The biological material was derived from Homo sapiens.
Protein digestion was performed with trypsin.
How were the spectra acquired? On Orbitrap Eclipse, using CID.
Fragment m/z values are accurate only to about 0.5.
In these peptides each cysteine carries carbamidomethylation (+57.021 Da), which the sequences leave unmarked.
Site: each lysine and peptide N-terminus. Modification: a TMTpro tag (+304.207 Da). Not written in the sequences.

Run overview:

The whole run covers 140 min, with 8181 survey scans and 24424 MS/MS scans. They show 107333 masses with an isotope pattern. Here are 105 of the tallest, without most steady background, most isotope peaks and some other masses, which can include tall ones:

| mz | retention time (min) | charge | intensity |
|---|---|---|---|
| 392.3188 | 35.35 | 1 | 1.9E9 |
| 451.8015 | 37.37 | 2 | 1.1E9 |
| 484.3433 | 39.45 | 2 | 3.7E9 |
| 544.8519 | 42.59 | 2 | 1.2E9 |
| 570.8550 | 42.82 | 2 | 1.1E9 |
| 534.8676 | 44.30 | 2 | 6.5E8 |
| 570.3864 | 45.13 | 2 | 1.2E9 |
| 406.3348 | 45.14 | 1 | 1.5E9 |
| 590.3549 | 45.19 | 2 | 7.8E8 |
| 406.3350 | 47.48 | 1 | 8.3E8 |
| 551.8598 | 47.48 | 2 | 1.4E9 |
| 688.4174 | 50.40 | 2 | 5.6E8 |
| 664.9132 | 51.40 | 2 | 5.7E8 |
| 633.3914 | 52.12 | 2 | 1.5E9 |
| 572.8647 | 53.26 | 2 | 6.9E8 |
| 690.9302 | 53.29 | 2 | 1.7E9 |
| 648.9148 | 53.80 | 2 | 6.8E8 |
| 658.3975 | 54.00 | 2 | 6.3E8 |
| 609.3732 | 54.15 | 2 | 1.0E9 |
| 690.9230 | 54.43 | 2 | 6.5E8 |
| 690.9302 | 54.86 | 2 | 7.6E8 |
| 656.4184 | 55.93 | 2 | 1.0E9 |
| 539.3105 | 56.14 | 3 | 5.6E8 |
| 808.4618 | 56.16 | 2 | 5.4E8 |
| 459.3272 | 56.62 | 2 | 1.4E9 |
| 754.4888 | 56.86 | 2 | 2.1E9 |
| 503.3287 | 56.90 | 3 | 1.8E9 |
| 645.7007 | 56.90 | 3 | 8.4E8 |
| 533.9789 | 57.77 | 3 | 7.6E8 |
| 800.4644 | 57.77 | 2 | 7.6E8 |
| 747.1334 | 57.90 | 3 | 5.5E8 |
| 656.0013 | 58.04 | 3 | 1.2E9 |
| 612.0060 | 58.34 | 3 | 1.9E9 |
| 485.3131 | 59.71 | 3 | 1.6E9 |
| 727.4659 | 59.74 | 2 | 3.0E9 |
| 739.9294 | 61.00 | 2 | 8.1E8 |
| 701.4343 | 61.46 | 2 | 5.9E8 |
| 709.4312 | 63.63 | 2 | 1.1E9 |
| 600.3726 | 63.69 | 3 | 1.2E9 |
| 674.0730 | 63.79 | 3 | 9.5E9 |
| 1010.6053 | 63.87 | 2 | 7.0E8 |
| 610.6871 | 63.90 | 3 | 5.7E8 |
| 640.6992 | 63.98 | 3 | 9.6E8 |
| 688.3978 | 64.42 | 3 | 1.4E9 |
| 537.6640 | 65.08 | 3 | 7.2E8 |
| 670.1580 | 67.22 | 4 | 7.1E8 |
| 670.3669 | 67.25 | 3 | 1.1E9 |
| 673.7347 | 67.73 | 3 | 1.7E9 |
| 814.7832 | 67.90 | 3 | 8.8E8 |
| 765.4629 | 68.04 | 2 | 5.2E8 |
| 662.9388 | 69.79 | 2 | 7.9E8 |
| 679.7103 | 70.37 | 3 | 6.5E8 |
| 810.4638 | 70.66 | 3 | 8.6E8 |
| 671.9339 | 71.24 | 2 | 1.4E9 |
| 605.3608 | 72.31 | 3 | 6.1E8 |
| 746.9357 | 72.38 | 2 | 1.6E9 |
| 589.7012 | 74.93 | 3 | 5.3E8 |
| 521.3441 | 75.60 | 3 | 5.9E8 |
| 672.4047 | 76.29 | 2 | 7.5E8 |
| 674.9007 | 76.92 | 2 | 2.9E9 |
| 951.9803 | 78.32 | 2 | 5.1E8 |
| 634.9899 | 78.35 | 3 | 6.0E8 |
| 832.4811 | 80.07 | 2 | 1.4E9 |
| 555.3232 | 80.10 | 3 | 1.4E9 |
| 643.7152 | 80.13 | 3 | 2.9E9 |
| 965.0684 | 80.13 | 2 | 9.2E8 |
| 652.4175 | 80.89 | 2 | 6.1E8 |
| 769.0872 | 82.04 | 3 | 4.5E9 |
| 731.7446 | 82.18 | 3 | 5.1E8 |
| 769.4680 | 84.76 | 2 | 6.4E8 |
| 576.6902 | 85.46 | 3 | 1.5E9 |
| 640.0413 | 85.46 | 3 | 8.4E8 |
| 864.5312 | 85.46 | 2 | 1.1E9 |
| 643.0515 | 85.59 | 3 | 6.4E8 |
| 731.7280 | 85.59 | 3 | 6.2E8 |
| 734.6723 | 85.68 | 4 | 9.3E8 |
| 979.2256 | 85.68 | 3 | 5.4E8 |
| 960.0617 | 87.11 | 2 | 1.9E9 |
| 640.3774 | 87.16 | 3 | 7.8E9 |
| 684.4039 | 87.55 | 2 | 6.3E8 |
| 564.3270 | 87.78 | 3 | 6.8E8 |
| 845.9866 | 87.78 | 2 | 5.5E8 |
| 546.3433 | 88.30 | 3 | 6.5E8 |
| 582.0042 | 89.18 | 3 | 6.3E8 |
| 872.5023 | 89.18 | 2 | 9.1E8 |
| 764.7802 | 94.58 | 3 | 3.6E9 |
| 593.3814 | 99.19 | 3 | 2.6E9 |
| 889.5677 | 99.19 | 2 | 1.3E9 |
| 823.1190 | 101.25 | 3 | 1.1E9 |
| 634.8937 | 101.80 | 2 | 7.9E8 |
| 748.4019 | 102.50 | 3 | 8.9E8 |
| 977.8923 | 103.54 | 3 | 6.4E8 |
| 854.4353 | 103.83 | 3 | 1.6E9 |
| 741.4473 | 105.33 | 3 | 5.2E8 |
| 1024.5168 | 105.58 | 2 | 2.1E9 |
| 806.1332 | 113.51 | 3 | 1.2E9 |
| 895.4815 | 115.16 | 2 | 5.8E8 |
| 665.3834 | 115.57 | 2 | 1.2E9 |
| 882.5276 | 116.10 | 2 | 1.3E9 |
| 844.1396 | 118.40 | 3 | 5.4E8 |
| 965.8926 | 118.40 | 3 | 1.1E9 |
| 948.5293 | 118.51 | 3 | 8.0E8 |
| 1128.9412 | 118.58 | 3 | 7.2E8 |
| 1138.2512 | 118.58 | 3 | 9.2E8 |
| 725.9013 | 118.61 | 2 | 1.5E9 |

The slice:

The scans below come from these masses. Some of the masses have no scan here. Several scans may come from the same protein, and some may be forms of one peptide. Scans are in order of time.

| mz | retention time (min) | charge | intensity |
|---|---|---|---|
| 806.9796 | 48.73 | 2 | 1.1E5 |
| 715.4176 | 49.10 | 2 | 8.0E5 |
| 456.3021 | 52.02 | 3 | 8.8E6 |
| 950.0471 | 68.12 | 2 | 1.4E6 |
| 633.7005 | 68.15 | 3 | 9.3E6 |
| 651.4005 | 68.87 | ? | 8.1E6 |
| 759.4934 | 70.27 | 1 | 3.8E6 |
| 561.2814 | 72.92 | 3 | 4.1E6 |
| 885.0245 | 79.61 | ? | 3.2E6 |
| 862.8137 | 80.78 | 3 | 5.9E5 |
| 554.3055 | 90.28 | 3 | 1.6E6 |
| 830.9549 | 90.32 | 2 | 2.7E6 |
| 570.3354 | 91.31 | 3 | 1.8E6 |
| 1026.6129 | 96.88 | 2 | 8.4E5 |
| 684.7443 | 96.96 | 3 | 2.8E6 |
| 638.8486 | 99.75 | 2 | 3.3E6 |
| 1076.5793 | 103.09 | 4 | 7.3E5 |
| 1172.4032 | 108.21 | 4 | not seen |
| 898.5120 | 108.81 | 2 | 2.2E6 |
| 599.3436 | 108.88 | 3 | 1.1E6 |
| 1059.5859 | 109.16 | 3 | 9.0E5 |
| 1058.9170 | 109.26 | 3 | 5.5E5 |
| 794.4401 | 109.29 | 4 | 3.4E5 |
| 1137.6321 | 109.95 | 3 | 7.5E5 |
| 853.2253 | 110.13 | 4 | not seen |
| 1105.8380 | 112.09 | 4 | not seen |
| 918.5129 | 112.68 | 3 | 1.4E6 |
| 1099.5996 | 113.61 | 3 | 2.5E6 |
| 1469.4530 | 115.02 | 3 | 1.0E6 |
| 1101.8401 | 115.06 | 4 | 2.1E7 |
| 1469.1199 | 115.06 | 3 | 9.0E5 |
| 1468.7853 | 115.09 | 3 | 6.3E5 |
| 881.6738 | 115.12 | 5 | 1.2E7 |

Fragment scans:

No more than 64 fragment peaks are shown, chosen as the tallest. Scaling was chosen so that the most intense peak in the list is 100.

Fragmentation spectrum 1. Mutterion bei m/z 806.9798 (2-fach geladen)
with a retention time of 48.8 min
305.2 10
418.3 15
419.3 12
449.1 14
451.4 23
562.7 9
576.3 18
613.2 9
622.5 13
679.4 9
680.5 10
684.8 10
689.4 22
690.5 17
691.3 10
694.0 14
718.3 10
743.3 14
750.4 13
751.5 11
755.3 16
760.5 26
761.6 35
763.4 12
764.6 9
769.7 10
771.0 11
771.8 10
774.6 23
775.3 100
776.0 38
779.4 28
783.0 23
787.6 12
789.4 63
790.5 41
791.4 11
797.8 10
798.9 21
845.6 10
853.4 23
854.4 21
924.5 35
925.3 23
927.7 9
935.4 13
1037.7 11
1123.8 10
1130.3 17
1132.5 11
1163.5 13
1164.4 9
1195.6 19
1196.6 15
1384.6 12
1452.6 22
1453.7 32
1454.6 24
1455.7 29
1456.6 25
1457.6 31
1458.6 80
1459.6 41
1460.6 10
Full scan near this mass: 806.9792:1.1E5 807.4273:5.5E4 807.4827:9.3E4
Fragment matches: 451.4 = y1 +K; 622.5 = y3 +GN; 853.4 = y6 +GSS; 924.5 = y7 +A; 1037.7 = y8 +I; 1195.6 = y10 +SA; 418.3 = b1 +L; 576.3 = b3 +SA; 689.4 = b4 +I; 760.5 = b5 +A; 779.4 = y5-NH3; 797.8 = precursor-H2O++; 925.3 = y7 iso1; 1196.6 = y10 iso1
Top candidate: LSAIAGSSGNK
Confidence in the match: 0.99

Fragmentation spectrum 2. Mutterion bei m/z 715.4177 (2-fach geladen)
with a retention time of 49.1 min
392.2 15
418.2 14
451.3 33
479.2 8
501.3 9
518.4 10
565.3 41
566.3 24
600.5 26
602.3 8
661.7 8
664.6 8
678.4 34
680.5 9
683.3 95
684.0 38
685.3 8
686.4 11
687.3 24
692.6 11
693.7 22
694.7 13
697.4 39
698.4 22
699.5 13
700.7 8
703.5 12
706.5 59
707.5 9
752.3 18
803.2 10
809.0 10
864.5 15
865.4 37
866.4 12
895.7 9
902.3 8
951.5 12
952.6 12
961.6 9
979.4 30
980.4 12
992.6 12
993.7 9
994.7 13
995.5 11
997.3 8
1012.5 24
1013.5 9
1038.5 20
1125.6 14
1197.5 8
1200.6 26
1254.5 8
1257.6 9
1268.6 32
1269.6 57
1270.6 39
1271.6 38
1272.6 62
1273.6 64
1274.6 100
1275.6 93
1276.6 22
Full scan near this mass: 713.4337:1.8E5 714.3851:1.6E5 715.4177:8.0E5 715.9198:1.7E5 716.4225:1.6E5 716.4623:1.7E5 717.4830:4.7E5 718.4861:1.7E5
Fragment matches: 451.3 = y1 +K; 565.3 = y2 +N; 678.4 = y3 +I; 864.5 = y4 +W; 951.5 = y5 +S; 1038.5 = y6 +S; 392.2 = b1 +S; 479.2 = b2 +S; 566.3 = b3 +S; 752.3 = b4 +W; 865.4 = b5 +I; 979.4 = b6 +N; 706.5 = precursor-H2O++; 866.4 = b5 iso1; 980.4 = b6 iso1
Top candidate: SSSWINK
Confidence in the match: 0.99

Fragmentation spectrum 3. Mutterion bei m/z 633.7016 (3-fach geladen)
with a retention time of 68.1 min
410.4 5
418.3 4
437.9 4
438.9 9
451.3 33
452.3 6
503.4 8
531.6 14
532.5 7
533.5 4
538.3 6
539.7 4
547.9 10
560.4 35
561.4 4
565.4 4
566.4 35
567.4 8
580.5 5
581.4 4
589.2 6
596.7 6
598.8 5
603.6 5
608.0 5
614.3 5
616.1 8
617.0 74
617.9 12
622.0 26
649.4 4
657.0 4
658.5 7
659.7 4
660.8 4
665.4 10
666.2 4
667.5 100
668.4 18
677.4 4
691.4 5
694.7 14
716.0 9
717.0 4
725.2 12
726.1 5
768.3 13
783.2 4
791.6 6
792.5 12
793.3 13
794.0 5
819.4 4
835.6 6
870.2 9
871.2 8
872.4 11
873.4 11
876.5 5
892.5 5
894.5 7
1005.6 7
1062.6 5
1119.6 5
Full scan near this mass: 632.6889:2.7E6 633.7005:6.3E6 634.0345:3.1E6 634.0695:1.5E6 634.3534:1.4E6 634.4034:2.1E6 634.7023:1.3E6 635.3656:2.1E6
Fragment matches: 451.3 = y1 +K; 566.4 = y2 +D; 894.5 = y6; 418.3 = b1 +I; 531.6 = b2 +I; 691.4 = b3 +C; 835.6 = b5 +GS; 892.5 = b6 +G; 1005.6 = b7 +L; 1062.6 = b8 +G; 1119.6 = b9 +G; 560.4 = b9++; 617.0 = b10++ +L; 725.2 = b12++ +TD; 649.4 = y3-H2O; 438.9 = y6-H2O++; 716.0 = b12-H2O++; 667.5 = y3 or b11++; 452.3 = y1 iso1; 567.4 = y2 iso1
Top candidate: IICGSGLGGLTDK
Confidence in the match: 0.99

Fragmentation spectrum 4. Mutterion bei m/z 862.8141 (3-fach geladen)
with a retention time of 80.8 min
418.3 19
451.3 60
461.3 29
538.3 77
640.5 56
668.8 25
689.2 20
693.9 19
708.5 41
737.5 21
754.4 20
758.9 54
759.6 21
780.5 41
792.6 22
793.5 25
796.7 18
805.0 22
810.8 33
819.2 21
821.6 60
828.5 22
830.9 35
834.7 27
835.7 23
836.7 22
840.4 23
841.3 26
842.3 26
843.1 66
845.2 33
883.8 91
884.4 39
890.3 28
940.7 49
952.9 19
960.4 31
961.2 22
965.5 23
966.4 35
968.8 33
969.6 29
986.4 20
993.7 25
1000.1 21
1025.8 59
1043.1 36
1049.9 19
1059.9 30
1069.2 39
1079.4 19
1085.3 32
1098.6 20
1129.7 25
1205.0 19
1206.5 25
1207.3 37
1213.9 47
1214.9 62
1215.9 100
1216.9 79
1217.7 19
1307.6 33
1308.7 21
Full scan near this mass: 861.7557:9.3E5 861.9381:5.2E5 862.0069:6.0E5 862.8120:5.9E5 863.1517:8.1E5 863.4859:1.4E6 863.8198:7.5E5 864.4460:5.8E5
Fragment matches: 780.5 = y6; 966.4 = y8 +GE; 1079.4 = y9 +L; 1307.6 = y11 +PM; 1049.9 = y15++; 1085.3 = y16++ +A; 418.3 = b1 +I; 640.5 = b6++; 689.2 = b7++ +P; 754.4 = b8++ +M; 461.3 = a2 or b3++; 1308.7 = y11 iso1
Top candidate: IAKPFNPMLGETFELDR
Confidence in the match: 0.90

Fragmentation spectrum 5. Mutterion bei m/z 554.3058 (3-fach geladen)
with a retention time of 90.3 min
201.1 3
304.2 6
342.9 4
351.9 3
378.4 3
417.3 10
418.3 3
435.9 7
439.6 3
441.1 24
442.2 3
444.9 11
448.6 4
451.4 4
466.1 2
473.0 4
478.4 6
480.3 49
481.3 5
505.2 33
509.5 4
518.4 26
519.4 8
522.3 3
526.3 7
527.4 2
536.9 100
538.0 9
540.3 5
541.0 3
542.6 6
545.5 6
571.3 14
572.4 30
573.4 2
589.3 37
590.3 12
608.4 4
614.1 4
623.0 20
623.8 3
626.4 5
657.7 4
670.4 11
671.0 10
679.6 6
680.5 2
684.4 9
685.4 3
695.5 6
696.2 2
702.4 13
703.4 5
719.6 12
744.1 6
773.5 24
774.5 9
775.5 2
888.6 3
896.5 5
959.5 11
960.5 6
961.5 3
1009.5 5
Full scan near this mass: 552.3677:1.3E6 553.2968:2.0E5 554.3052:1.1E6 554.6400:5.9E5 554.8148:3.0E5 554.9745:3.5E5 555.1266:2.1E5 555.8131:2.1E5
Fragment matches: 304.2 = y2 +ER; 417.3 = y3 +I; 589.3 = y5 +AT; 702.4 = y6 +L; 351.9 = y6++; 888.6 = y7 +W; 444.9 = y7++; 626.4 = b3 +AYS; 773.5 = b4 +F; 959.5 = b5 +W; 480.3 = b5++; 536.9 = b6++ +L; 572.4 = b7++ +A; 623.0 = b8++ +T; 571.3 = y5-H2O; 684.4 = y6-H2O; 608.4 = b3-H2O; 670.4 = b9-H2O++; 518.4 = y4 or y8++; 418.3 = y3 iso1; 590.3 = y5 iso1; 703.4 = y6 iso1; 774.5 = b4 iso1; 960.5 = b5 iso1
Top candidate: AYSFWLATIER
Confidence in the match: 0.99

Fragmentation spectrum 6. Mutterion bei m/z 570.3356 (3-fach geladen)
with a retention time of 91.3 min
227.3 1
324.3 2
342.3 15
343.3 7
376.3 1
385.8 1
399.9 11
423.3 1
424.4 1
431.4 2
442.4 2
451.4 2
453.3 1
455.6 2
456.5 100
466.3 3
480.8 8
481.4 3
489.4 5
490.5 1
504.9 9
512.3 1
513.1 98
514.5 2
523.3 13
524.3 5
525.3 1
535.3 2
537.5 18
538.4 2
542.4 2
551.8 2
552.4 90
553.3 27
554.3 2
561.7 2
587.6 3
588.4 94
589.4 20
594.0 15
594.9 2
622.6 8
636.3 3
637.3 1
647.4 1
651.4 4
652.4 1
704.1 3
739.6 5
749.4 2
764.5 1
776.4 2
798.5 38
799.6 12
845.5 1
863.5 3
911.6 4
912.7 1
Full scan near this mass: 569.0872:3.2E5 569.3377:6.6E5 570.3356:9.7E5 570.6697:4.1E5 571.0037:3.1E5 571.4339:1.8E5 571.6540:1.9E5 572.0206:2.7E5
Fragment matches: 466.3 = y4; 523.3 = y5 +G; 636.3 = y6 +L; 480.8 = b6++; 537.5 = b7++ +L; 594.0 = b8++ +L; 622.6 = b9++ +G; 704.1 = b10++ +Y; 739.6 = b11++ +A; 524.3 = y5 iso1; 637.3 = y6 iso1
Top candidate: VSELQVLLGYAGR
Confidence in the match: 0.90

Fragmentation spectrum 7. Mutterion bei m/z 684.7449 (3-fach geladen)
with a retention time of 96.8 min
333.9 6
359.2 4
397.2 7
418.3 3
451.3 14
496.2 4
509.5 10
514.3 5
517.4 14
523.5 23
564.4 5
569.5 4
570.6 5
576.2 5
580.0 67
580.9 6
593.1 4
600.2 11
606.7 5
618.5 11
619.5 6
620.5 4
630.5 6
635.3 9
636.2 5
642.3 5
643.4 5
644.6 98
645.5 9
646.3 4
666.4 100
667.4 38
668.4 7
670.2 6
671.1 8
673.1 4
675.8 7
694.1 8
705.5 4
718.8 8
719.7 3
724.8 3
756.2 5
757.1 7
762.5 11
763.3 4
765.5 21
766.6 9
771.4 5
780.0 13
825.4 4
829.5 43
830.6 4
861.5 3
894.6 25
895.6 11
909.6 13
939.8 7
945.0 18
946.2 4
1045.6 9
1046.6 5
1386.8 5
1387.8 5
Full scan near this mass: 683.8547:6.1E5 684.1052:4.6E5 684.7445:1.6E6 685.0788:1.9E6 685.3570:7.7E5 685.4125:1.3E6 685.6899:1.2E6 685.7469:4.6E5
Fragment matches: 359.2 = y3 +ALR; 569.5 = y5 +PI; 666.4 = y6 +P; 333.9 = y6++; 765.5 = y7 +V; 894.6 = y8 +E; 418.3 = b1 +L; 517.4 = b2 +V; 618.5 = b3 +T; 705.5 = b4 +S; 762.5 = b5 +G; 1045.6 = b7 +PW; 523.5 = b7++; 580.0 = b8++ +L; 644.6 = b9++ +E; 1386.8 = b10 +V; 694.1 = b10++; 939.8 = b15++; 667.4 = y6 iso1; 763.3 = b5 iso1; 766.6 = y7 iso1; 895.6 = y8 iso1; 1046.6 = b7 iso1; 1387.8 = b10 iso1
Top candidate: LVTSGPWLEVPPIALR
Confidence in the match: 0.99

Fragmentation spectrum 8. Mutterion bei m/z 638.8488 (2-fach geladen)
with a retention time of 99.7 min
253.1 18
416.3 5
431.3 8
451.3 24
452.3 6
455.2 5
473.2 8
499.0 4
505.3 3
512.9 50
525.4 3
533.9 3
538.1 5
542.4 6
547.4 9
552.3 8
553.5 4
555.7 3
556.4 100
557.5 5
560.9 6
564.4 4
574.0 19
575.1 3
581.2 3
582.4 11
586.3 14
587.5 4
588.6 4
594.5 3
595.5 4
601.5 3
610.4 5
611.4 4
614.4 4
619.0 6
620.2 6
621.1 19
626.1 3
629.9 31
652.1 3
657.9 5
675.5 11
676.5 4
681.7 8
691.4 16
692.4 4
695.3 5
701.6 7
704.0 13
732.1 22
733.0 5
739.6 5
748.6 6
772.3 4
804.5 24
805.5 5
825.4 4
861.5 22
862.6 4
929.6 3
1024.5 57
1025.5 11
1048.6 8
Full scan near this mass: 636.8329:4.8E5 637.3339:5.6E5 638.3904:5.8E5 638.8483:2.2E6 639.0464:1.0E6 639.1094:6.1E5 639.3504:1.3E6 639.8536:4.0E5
Fragment matches: 253.1 = y2 +SF; 416.3 = y3 +Y; 473.2 = y4 +G; 586.3 = y5 +I; 772.3 = y6 +W; 505.3 = b2 +SL; 691.4 = b3 +W; 804.5 = b4 +I; 861.5 = b5 +G; 1024.5 = b6 +Y; 455.2 = y4-H2O; 629.9 = precursor-H2O++; 587.5 = y5 iso1; 692.4 = b3 iso1; 805.5 = b4 iso1; 862.6 = b5 iso1; 1025.5 = b6 iso1
Top candidate: SLWIGYSF
Confidence in the match: 0.99

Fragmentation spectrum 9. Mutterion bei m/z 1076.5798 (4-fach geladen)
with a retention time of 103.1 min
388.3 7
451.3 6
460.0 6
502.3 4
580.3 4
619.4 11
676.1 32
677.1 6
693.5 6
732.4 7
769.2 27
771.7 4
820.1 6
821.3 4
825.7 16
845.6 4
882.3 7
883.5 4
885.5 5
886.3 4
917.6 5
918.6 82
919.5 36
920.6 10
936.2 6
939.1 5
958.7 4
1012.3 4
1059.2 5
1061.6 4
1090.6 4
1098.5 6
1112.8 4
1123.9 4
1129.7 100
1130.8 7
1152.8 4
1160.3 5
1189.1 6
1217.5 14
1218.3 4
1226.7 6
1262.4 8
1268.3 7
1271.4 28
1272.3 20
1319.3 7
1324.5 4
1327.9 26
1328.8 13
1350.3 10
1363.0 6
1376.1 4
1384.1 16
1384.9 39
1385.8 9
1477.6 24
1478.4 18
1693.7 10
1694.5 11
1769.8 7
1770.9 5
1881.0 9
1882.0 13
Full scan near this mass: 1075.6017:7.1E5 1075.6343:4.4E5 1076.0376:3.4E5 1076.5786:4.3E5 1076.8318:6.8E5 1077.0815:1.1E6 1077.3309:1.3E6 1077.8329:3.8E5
Fragment matches: 451.3 = y1 +K; 580.3 = y2 +E; 693.5 = y3 +I; 918.6 = y6 +PGA; 460.0 = y6++; 676.1 = y7++ +K; 769.2 = y8++ +W; 825.7 = y9++ +L; 882.3 = y10++ +L; 1160.3 = y15++; 1217.5 = y17++ +GG; 885.5 = b4; 1098.5 = b6 +NV; 1226.7 = b7 +Q; 1769.8 = b12; 1271.4 = b20++; 1327.9 = b21++ +L; 1384.1 = b22++ +L; 1477.6 = b23++ +W; 1693.7 = b24++ +K; 919.5 = y6 iso1; 1770.9 = b12 iso1
Top candidate: SFCWNVQDDSLLTGGEDAQLLLWKPGAIEK
Confidence in the match: 0.99

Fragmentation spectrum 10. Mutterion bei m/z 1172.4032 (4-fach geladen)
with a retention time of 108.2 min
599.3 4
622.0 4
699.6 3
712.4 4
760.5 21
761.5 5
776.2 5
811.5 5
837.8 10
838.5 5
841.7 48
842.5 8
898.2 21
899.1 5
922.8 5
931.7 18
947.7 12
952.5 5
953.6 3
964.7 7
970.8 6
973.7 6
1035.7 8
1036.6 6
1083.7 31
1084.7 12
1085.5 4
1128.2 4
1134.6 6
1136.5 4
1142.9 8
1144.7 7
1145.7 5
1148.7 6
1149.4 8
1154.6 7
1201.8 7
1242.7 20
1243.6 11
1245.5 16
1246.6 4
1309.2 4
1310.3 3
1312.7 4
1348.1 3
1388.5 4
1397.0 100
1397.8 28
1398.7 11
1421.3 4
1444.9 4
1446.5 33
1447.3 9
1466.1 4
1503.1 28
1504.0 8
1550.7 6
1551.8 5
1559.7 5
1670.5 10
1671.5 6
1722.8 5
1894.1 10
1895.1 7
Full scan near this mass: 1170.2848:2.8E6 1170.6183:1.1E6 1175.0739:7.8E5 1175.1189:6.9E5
Fragment matches: 1242.7 = y8; 622.0 = y8++; 973.7 = y12++; 1312.7 = y18++; 1348.1 = y19++ +A; 1397.0 = y20++ +P; 931.7 = y20+++; 1446.5 = y21++ +V; 1503.1 = y22++ +I; 1559.7 = y23++ +L; 760.5 = b4; 970.8 = b6 +PL; 1083.7 = b7 +L; 841.7 = b12++; 898.2 = b13++ +I; 1894.1 = b14 +V; 947.7 = b14++; 1421.3 = b23++; 811.5 = y4-NH3; 952.5 = b6-H2O; 761.5 = b4 iso1; 1084.7 = b7 iso1; 1243.6 = y8 iso1; 1895.1 = b14 iso1
Top candidate: DINIPLLPMEQLIVPADTTM[+15.9949]TLTGLKPDTTYDVK selected as M+1
Confidence in the match: 0.90

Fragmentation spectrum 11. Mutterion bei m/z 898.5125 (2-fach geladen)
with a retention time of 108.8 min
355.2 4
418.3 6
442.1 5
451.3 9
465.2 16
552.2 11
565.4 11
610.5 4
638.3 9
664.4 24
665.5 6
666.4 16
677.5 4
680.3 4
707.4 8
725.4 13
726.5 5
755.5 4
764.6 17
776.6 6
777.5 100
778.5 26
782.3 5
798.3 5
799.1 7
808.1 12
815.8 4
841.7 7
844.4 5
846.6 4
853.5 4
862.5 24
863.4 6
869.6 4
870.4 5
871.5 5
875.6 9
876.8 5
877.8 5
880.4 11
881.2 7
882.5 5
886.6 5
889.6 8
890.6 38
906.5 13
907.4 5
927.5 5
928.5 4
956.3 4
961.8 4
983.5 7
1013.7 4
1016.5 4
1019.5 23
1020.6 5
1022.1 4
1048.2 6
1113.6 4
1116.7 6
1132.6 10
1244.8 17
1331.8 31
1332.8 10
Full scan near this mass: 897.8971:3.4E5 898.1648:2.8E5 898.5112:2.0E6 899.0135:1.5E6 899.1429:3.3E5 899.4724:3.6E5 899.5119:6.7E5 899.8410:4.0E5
Fragment matches: 465.2 = y4; 552.2 = y5 +S; 680.3 = y6 +Q; 906.5 = y8 +PE; 1019.5 = y9 +L; 1132.6 = y10 +L; 418.3 = b1 +L; 565.4 = b2 +F; 664.4 = b3 +V; 777.5 = b4 +L; 890.6 = b5 +L; 1116.7 = b7 +PE; 1244.8 = b8 +Q; 1331.8 = b9 +S; 862.5 = a5; 665.5 = b3 iso1; 778.5 = b4 iso1; 907.4 = y8 iso1; 1020.6 = y9 iso1; 1332.8 = b9 iso1
Top candidate: LFVLLPEQSPVSY
Confidence in the match: 0.99

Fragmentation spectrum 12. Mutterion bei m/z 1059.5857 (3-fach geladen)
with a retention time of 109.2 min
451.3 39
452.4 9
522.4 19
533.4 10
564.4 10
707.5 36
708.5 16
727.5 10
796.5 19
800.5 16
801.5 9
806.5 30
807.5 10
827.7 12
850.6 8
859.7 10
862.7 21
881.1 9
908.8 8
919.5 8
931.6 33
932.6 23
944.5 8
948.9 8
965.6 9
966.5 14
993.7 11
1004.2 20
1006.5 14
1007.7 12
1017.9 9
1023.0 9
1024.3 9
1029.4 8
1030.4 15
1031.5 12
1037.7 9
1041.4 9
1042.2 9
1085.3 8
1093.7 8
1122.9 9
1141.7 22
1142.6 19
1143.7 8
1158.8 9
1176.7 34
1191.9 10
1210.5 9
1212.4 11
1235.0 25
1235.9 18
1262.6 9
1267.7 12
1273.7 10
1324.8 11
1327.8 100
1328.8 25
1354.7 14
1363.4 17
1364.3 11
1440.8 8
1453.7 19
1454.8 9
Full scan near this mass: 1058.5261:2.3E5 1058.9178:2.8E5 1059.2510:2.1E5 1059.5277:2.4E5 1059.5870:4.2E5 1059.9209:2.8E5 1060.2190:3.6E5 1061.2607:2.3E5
Fragment matches: 451.3 = y1 +K; 522.4 = y2 +A; 707.5 = y4 +NA; 806.5 = y5 +V; 919.5 = y6 +L; 1006.5 = y7 +S; 1093.7 = y8 +S; 1017.9 = y17++; 1122.9 = y19++ +PL; 533.4 = b2 +LD; 800.5 = b5 +PGL; 931.6 = b6 +M; 1141.7 = b8 +PL; 827.7 = b14++; 948.9 = b16++ +LE; 1085.3 = b18++ +WS; 452.4 = y1 iso1; 708.5 = y4 iso1; 801.5 = b5 iso1; 807.5 = y5 iso1; 932.6 = b6 iso1; 1142.6 = b8 iso1
Top candidate: LDPGLMPLPDTAAGLEWSSLVNAAK selected as M+2
Confidence in the match: 0.99

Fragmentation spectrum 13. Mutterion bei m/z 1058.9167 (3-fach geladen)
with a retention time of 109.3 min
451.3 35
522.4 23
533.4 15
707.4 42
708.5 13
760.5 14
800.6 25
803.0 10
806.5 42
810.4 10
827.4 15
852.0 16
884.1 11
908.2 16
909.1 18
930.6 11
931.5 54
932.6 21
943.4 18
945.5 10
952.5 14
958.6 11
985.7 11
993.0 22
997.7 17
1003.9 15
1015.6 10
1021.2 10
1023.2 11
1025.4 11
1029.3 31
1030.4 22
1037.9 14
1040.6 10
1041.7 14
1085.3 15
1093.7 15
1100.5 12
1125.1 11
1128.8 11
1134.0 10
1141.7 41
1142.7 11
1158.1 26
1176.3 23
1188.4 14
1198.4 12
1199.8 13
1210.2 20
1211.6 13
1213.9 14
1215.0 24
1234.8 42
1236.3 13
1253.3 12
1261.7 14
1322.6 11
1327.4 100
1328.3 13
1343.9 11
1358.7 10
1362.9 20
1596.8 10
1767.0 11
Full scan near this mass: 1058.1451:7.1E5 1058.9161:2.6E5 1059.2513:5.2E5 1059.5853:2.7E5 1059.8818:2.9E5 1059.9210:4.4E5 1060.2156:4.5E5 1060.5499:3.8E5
Fragment matches: 451.3 = y1 +K; 522.4 = y2 +A; 707.4 = y4 +NA; 806.5 = y5 +V; 1093.7 = y8 +SSL; 1188.4 = y20++; 533.4 = b2 +LD; 800.6 = b5 +PGL; 931.5 = b6 +M; 1141.7 = b8 +PL; 1596.8 = b13; 827.4 = b14++ +G; 1767.0 = b15 +L; 884.1 = b15++; 1041.7 = b17++ +EW; 1085.3 = b18++ +S; 1128.8 = b19++ +S; 1234.8 = b21++ +LV; 1327.4 = b23++ +NA; 1362.9 = b24++ +A; 1261.7 = y9-H2O; 852.0 = y14-H2O++; 1176.3 = b20-H2O++; 708.5 = y4 iso1; 932.6 = b6 iso1; 1142.7 = b8 iso1
Top candidate: LDPGLMPLPDTAAGLEWSSLVNAAK
Confidence in the match: 0.90

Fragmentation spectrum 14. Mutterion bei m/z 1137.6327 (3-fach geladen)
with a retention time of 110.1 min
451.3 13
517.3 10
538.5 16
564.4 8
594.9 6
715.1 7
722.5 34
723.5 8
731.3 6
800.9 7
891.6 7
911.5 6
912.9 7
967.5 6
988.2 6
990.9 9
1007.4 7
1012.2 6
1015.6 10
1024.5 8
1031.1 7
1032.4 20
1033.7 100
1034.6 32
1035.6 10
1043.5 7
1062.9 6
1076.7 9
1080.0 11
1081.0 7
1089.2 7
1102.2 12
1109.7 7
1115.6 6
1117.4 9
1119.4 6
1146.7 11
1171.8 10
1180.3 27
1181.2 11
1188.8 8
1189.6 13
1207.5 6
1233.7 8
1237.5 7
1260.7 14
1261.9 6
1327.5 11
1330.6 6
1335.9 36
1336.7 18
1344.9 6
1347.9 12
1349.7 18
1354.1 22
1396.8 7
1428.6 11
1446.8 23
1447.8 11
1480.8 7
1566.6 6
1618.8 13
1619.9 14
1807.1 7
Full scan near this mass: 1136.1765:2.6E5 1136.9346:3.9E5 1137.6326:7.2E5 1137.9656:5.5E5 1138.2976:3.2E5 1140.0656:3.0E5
Fragment matches: 451.3 = y1 +K; 564.4 = y2 +L; 722.5 = y4 +SA; 1033.7 = y7 +PTI; 1233.7 = y9 +SL; 1347.9 = y10 +N; 1260.7 = b9; 1446.8 = b11 +SV; 1618.8 = b13 +TA; 1089.2 = b18++; 1344.9 = b23++; 1015.6 = b7-H2O; 800.9 = b13-H2O++; 1080.0 = b18-H2O++; 1335.9 = b23-H2O++; 517.3 = y7++ or b7++; 1032.4 = y17++ or b17++; 1146.7 = b8 or y8; 1180.3 = b20-H2O++ or y20-H2O++; 723.5 = y4 iso1; 1034.6 = y7 iso1; 1261.9 = b9 iso1; 1447.8 = b11 iso1; 1619.9 = b13 iso1
Top candidate: VGLLDCALNSVTADSEINSLPTISALK selected as M+1
Confidence in the match: 0.90

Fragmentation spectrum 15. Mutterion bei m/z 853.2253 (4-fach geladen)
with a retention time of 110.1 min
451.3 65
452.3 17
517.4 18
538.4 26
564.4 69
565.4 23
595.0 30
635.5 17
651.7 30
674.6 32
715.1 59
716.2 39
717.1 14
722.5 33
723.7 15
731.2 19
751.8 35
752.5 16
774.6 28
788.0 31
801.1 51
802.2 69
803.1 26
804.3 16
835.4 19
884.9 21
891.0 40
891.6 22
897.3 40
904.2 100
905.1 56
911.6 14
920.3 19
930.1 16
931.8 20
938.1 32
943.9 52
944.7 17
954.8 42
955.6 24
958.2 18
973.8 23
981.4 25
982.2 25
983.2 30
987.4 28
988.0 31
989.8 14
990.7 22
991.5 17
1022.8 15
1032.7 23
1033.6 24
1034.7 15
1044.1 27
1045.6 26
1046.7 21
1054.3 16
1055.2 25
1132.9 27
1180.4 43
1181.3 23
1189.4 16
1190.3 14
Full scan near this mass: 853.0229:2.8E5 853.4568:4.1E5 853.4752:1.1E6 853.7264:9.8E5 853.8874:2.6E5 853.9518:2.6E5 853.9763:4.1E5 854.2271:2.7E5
Fragment matches: 451.3 = y1 +K; 564.4 = y2 +L; 635.5 = y3 +A; 722.5 = y4 +S; 835.4 = y5 +I; 801.1 = b13-H2O++; 517.4 = y7++ or b7++; 674.6 = y10++ or b10++; 1033.6 = y7 or b7; 1132.9 = y19++ or b19++; 1180.4 = b20-H2O++ or y20-H2O++; 1189.4 = y20++ or b20++; 452.3 = y1 iso1; 565.4 = y2 iso1
Top candidate: VGLLDCALNSVTADSEINSLPTISALK
Confidence in the match: 0.99

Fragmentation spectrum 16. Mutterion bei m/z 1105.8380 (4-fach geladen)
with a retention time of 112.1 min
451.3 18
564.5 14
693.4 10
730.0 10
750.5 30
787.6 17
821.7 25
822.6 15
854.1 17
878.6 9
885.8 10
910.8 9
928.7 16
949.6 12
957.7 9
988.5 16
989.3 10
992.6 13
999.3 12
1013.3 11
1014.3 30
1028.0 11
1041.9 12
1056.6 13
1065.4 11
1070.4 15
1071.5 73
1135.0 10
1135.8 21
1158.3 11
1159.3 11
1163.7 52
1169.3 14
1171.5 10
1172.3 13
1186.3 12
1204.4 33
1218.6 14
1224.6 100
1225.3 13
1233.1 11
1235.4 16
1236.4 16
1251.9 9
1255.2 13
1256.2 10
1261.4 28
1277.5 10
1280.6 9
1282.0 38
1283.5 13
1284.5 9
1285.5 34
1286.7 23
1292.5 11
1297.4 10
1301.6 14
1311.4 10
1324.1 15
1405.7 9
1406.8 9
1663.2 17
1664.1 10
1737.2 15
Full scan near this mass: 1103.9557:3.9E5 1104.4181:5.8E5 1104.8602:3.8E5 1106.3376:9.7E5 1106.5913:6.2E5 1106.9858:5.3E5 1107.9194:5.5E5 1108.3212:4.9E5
Fragment matches: 451.3 = y1 +K; 564.5 = y2 +L; 693.4 = y3 +E; 750.5 = y4 +G; 821.7 = y5 +A; 949.6 = y6 +Q; 1324.1 = y34+++; 730.0 = b10++; 787.6 = b11++ +D; 957.7 = b15++; 1014.3 = b16++ +I; 1071.5 = b17++ +D; 1285.5 = b21++; 1663.2 = b28++; 822.6 = y5 iso1
Top candidate: M[+15.9949]LVVLLQANRDPDAGIDEAQVEQDAQALFQAGELK
Confidence in the match: 0.99

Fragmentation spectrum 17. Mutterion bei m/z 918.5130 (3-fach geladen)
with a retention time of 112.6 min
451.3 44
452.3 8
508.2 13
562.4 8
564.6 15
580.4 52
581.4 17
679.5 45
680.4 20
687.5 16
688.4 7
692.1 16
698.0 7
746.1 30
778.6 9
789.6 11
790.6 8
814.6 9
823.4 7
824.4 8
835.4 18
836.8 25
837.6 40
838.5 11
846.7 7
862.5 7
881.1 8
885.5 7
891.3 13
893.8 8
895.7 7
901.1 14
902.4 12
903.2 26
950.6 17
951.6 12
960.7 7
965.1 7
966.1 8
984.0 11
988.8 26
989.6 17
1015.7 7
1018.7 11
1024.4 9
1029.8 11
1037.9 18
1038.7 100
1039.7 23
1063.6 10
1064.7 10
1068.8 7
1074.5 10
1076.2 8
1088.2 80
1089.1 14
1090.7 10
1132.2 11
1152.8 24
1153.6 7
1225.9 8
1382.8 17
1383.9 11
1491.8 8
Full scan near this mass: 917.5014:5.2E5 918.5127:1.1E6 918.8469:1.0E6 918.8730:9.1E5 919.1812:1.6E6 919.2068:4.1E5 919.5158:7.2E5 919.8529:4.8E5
Fragment matches: 451.3 = y1 +K; 580.4 = y2 +E; 679.5 = y3 +V; 778.6 = y4 +V; 835.4 = y5 +G; 950.6 = y6 +D; 1063.6 = y7 +L; 966.1 = y16++; 1074.5 = y18++ +GC; 823.4 = b5; 1090.7 = b8 +PAV; 746.1 = b12++; 789.6 = b13++ +S; 988.8 = b17++; 562.4 = y2-H2O; 687.5 = b11-H2O++; 902.4 = b15++ or b6-H2O; 452.3 = y1 iso1; 581.4 = y2 iso1; 680.4 = y3 iso1; 951.6 = y6 iso1
Top candidate: TLSGCPAVDSVVSLLDGVVEK
Confidence in the match: 0.99

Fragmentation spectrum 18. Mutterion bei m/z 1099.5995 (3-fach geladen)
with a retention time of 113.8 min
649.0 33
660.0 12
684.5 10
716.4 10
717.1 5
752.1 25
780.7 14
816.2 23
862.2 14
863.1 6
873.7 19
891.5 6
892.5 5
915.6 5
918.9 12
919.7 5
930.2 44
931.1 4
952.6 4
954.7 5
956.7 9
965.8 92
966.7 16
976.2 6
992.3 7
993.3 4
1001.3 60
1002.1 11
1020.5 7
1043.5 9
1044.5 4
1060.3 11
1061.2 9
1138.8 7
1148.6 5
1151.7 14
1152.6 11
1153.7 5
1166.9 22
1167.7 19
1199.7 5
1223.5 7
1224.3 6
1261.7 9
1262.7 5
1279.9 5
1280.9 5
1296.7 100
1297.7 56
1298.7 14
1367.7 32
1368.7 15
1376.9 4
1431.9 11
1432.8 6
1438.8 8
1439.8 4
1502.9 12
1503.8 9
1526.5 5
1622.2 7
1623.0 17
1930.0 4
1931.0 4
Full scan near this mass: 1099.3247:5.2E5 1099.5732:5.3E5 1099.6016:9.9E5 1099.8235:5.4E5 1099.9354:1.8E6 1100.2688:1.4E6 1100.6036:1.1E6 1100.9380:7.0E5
Fragment matches: 915.6 = y7; 1043.5 = y8 +Q; 1199.7 = y10 +GV; 1296.7 = y11 +P; 649.0 = y11++; 1367.7 = y12 +A; 684.5 = y12++; 1438.8 = y13 +A; 891.5 = b5; 1020.5 = b6 +E; 1148.6 = b7 +Q; 1261.7 = b8 +L; 660.0 = b9++ +G; 1431.9 = b10 +L; 1502.9 = b11 +A; 752.1 = b11++; 780.7 = b12++ +G; 816.2 = b13++ +A; 930.2 = b15++ +DL; 1930.0 = b16 +A; 965.8 = b16++; 1001.3 = b17++ +A; 956.7 = b16-H2O++; 992.3 = b17-H2O++; 873.7 = b14++ or b5-H2O; 1044.5 = y8 iso1; 1262.7 = b8 iso1; 1297.7 = y11 iso1; 1368.7 = y12 iso1; 1432.8 = b10 iso1; 1439.8 = y13 iso1; 1503.8 = b11 iso1; 1931.0 = b16 iso1
Top candidate: SWSLLEQLGLAGADLAAPGVQQQLELER
Confidence in the match: 0.90

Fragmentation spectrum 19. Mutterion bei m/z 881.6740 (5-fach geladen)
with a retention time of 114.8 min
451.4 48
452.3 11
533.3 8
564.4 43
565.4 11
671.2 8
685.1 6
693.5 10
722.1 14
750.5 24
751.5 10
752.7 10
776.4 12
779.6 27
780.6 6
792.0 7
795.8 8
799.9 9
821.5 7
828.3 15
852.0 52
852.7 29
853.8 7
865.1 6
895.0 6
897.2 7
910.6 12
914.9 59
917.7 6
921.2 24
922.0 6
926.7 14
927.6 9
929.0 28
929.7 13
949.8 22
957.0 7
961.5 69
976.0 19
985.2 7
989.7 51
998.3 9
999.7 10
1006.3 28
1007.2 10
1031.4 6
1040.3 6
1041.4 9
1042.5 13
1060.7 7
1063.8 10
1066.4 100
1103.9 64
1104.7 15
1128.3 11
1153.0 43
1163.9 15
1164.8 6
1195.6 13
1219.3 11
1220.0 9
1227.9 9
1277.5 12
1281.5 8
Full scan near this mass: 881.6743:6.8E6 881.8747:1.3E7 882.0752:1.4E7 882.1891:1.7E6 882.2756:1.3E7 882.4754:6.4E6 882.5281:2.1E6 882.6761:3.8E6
Relative to scan 16, the neutral mass is about 15.99 Da lighter. Shared peaks include scan 16's y1, y2, y3, y4 and y5. Shifted by that mass, divided by the ion's charge: scan 16's b10++ to 722.1, b11++ to 779.6, b16++ to 1006.3, b17++ to 1063.8, b21++ to 1277.5.
Fragment matches: 451.4 = y1 +K; 564.4 = y2 +L; 693.5 = y3 +E; 750.5 = y4 +G; 821.5 = y5 +A; 926.7 = y14++; 722.1 = b10++; 779.6 = b11++ +D; 828.3 = b12++ +P; 921.2 = b14++ +DA; 1006.3 = b16++ +GI; 1063.8 = b17++ +D; 1128.3 = b18++ +E; 1163.9 = b19++ +A; 1227.9 = b20++ +Q; 1277.5 = b21++ +V; 949.8 = b15++ or y6; 452.3 = y1 iso1; 565.4 = y2 iso1; 751.5 = y4 iso1
Top candidate: MLVVLLQANRDPDAGIDEAQVEQDAQALFQAGELK
Confidence in the match: 0.99

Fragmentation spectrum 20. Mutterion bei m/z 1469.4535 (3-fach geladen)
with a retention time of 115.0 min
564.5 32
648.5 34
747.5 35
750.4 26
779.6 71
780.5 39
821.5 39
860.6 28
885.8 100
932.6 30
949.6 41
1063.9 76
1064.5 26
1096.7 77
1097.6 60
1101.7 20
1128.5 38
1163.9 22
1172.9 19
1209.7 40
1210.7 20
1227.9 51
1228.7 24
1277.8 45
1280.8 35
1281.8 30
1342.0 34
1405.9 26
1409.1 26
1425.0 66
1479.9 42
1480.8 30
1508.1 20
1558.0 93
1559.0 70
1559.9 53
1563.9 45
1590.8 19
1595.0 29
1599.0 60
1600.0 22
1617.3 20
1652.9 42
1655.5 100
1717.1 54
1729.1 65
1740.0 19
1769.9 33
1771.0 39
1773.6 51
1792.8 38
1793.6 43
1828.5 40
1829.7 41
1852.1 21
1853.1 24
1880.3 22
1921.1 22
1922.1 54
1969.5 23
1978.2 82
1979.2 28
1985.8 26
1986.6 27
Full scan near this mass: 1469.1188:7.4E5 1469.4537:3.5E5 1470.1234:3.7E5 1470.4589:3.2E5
Fragment matches: 564.5 = y2 +LK; 750.4 = y4 +GE; 821.5 = y5 +A; 949.6 = y6 +Q; 1096.7 = y7 +F; 1209.7 = y8 +L; 1280.8 = y9 +A; 1479.9 = y11 +AQ; 1595.0 = y12 +D; 1852.1 = y14 +EQ; 1617.3 = y27++; 1652.9 = y28++ +A; 1717.1 = y29++ +Q; 1773.6 = y30++ +L; 1985.8 = y34++; 648.5 = b3 +MLV; 747.5 = b4 +V; 860.6 = b5 +L; 1101.7 = b7 +LQ; 1172.9 = b8 +A; 1771.0 = b13; 1064.5 = b17++; 1128.5 = b18++ +E; 1277.8 = b21++ +AQV; 1599.0 = b27++; 1655.5 = b28++ +L; 1729.1 = b29++ +F; 1828.5 = b31++ +QA; 1978.2 = b34++ +GEL; 932.6 = y6-NH3; 1969.5 = b34-H2O++ or b34-NH3++; 1097.6 = y7 iso1; 1210.7 = y8 iso1; 1281.8 = y9 iso1; 1480.8 = y11 iso1; 1853.1 = y14 iso1
Top candidate: MLVVLLQAN[+0.9840]RDPDAGIDEAQVEQDAQALFQAGELK selected as M+1
Confidence in the match: 0.70
Next best: MLVVLLQANRDPDAGIDEAQ[+0.9840]VEQDAQALFQAGELK selected as M+1 - 0.15

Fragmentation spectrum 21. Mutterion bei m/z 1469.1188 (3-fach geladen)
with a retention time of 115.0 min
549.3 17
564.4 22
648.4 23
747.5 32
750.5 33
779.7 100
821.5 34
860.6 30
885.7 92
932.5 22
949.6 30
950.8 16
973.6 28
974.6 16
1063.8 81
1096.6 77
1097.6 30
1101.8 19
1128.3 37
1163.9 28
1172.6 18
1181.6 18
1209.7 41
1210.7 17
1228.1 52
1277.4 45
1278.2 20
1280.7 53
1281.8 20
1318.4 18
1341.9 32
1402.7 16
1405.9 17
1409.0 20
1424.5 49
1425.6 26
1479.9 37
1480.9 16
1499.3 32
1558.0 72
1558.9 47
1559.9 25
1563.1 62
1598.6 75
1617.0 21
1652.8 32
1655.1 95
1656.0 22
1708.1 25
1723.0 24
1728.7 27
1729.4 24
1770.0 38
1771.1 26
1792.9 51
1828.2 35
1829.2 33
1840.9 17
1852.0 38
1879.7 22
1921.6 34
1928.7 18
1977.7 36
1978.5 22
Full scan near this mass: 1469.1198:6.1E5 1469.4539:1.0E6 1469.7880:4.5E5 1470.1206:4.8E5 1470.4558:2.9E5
Relative to scan 19, the neutral mass is about 1.00 Da heavier. Shared peaks include that scan's b19++, b20++, y2, y4 and y5.
Fragment matches: 564.4 = y2 +LK; 750.5 = y4 +GE; 821.5 = y5 +A; 949.6 = y6 +Q; 1096.6 = y7 +F; 1209.7 = y8 +L; 1280.7 = y9 +A; 1409.0 = y10 +Q; 1479.9 = y11 +A; 1723.0 = y13 +QD; 1852.0 = y14 +E; 1318.4 = y22++; 1424.5 = y24++ +PD; 1652.8 = y28++; 1879.7 = y32++; 549.3 = b2 +ML; 648.4 = b3 +V; 747.5 = b4 +V; 860.6 = b5 +L; 973.6 = b6 +L; 1101.8 = b7 +Q; 1172.6 = b8 +A; 1163.9 = b19++; 1228.1 = b20++ +Q; 1499.3 = b25++; 1563.1 = b26++ +Q; 1598.6 = b27++ +A; 1728.7 = b29++ +LF; 1792.9 = b30++ +Q; 1828.2 = b31++ +A; 1921.6 = b33++ +GE; 932.5 = y6-NH3; 950.8 = y6 iso1; 974.6 = b6 iso1; 1097.6 = y7 iso1; 1210.7 = y8 iso1; 1281.8 = y9 iso1; 1480.9 = y11 iso1
Top candidate: MLVVLLQAN[+0.9840]RDPDAGIDEAQVEQDAQALFQAGELK
Confidence in the match: 0.55
Next best: MLVVLLQANRDPDAGIDEAQVEQDAQALFQAGELK selected as M+1 - 0.35; MLVVLLQANRDPDAGIDEAQ[+0.9840]VEQDAQALFQAGELK - 0.05

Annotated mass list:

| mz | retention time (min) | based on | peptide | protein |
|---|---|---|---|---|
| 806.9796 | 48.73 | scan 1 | LSAIAGSSGNK | SIPA1L3 |
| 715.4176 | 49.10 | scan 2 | SSSWINK | PEX3 |
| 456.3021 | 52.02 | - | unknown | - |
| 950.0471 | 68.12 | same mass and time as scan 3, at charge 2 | IICGSGLGGLTDK | PNP |
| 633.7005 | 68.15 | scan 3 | IICGSGLGGLTDK | PNP |
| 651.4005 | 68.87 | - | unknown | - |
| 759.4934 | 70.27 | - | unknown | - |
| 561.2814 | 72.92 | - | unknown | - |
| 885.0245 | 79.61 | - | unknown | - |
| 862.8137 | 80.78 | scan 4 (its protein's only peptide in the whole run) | IAKPFNPMLGETFELDR | OSBP2 (rests on one peptide) |
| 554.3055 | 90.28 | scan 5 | AYSFWLATIER | COL4A1 |
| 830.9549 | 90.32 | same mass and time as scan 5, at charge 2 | AYSFWLATIER | COL4A1 |
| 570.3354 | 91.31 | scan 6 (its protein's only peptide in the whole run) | VSELQVLLGYAGR | PIAS1 (rests on one peptide) |
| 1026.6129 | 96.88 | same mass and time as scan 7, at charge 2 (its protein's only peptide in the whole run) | LVTSGPWLEVPPIALR | TECPR1 (rests on one peptide) |
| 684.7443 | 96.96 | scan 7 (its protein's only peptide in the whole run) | LVTSGPWLEVPPIALR | TECPR1 (rests on one peptide) |
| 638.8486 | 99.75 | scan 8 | SLWIGYSF | COL4A1 (or a close relative) |
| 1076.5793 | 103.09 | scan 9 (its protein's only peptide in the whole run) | SFCWNVQDDSLLTGGEDAQLLLWKPGAIEK | WDR89 (rests on one peptide) |
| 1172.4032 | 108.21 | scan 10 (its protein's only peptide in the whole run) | DINIPLLPMEQLIVPADTTM[+15.9949]TLTGLKPDTTYDVK selected as M+1 | PTPRD (rests on one peptide) |
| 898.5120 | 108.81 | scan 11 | LFVLLPEQSPVSY | USP47 |
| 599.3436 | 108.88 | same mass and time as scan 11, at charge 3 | LFVLLPEQSPVSY | USP47 |
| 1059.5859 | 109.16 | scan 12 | LDPGLMPLPDTAAGLEWSSLVNAAK selected as M+2 | SIPA1L3 |
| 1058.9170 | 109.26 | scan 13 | LDPGLMPLPDTAAGLEWSSLVNAAK | SIPA1L3 |
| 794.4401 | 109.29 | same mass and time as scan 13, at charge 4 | LDPGLMPLPDTAAGLEWSSLVNAAK | SIPA1L3 |
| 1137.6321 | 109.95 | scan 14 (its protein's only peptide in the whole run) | VGLLDCALNSVTADSEINSLPTISALK selected as M+1 | NOL10 (rests on one peptide) |
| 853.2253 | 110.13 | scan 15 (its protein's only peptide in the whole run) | VGLLDCALNSVTADSEINSLPTISALK | NOL10 (rests on one peptide) |
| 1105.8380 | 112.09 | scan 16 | M[+15.9949]LVVLLQANRDPDAGIDEAQVEQDAQALFQAGELK | ANXA5 |
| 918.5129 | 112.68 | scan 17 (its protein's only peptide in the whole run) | TLSGCPAVDSVVSLLDGVVEK | MAEA (rests on one peptide) |
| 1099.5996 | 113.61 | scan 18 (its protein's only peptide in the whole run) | SWSLLEQLGLAGADLAAPGVQQQLELER | PKN1 (rests on one peptide) |
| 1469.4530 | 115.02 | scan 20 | MLVVLLQAN[+0.9840]RDPDAGIDEAQVEQDAQALFQAGELK selected as M+1 (uncertain) | ANXA5 |
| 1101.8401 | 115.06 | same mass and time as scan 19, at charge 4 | MLVVLLQANRDPDAGIDEAQVEQDAQALFQAGELK | ANXA5 |
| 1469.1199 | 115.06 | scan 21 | MLVVLLQAN[+0.9840]RDPDAGIDEAQVEQDAQALFQAGELK (modification uncertain) | ANXA5 |
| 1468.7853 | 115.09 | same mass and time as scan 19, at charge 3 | MLVVLLQANRDPDAGIDEAQVEQDAQALFQAGELK | ANXA5 |
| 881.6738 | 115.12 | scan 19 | MLVVLLQANRDPDAGIDEAQVEQDAQALFQAGELK | ANXA5 |

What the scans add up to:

- Scans 1, 12 and 13: 2 peptides of Signal-induced proliferation-associated 1-like protein 3 (SIPA1L3, O60292). These scans cover residues 1232-1242 and 1634-1658 of its 1781 residues.
- Scans 5 and 8: 2 peptides of Collagen alpha-1(IV) chain (COL4A1, P02462). These scans cover residues 1576-1583 and 1628-1638 of its 1669 residues. 1 of the peptides could also come from a close relative.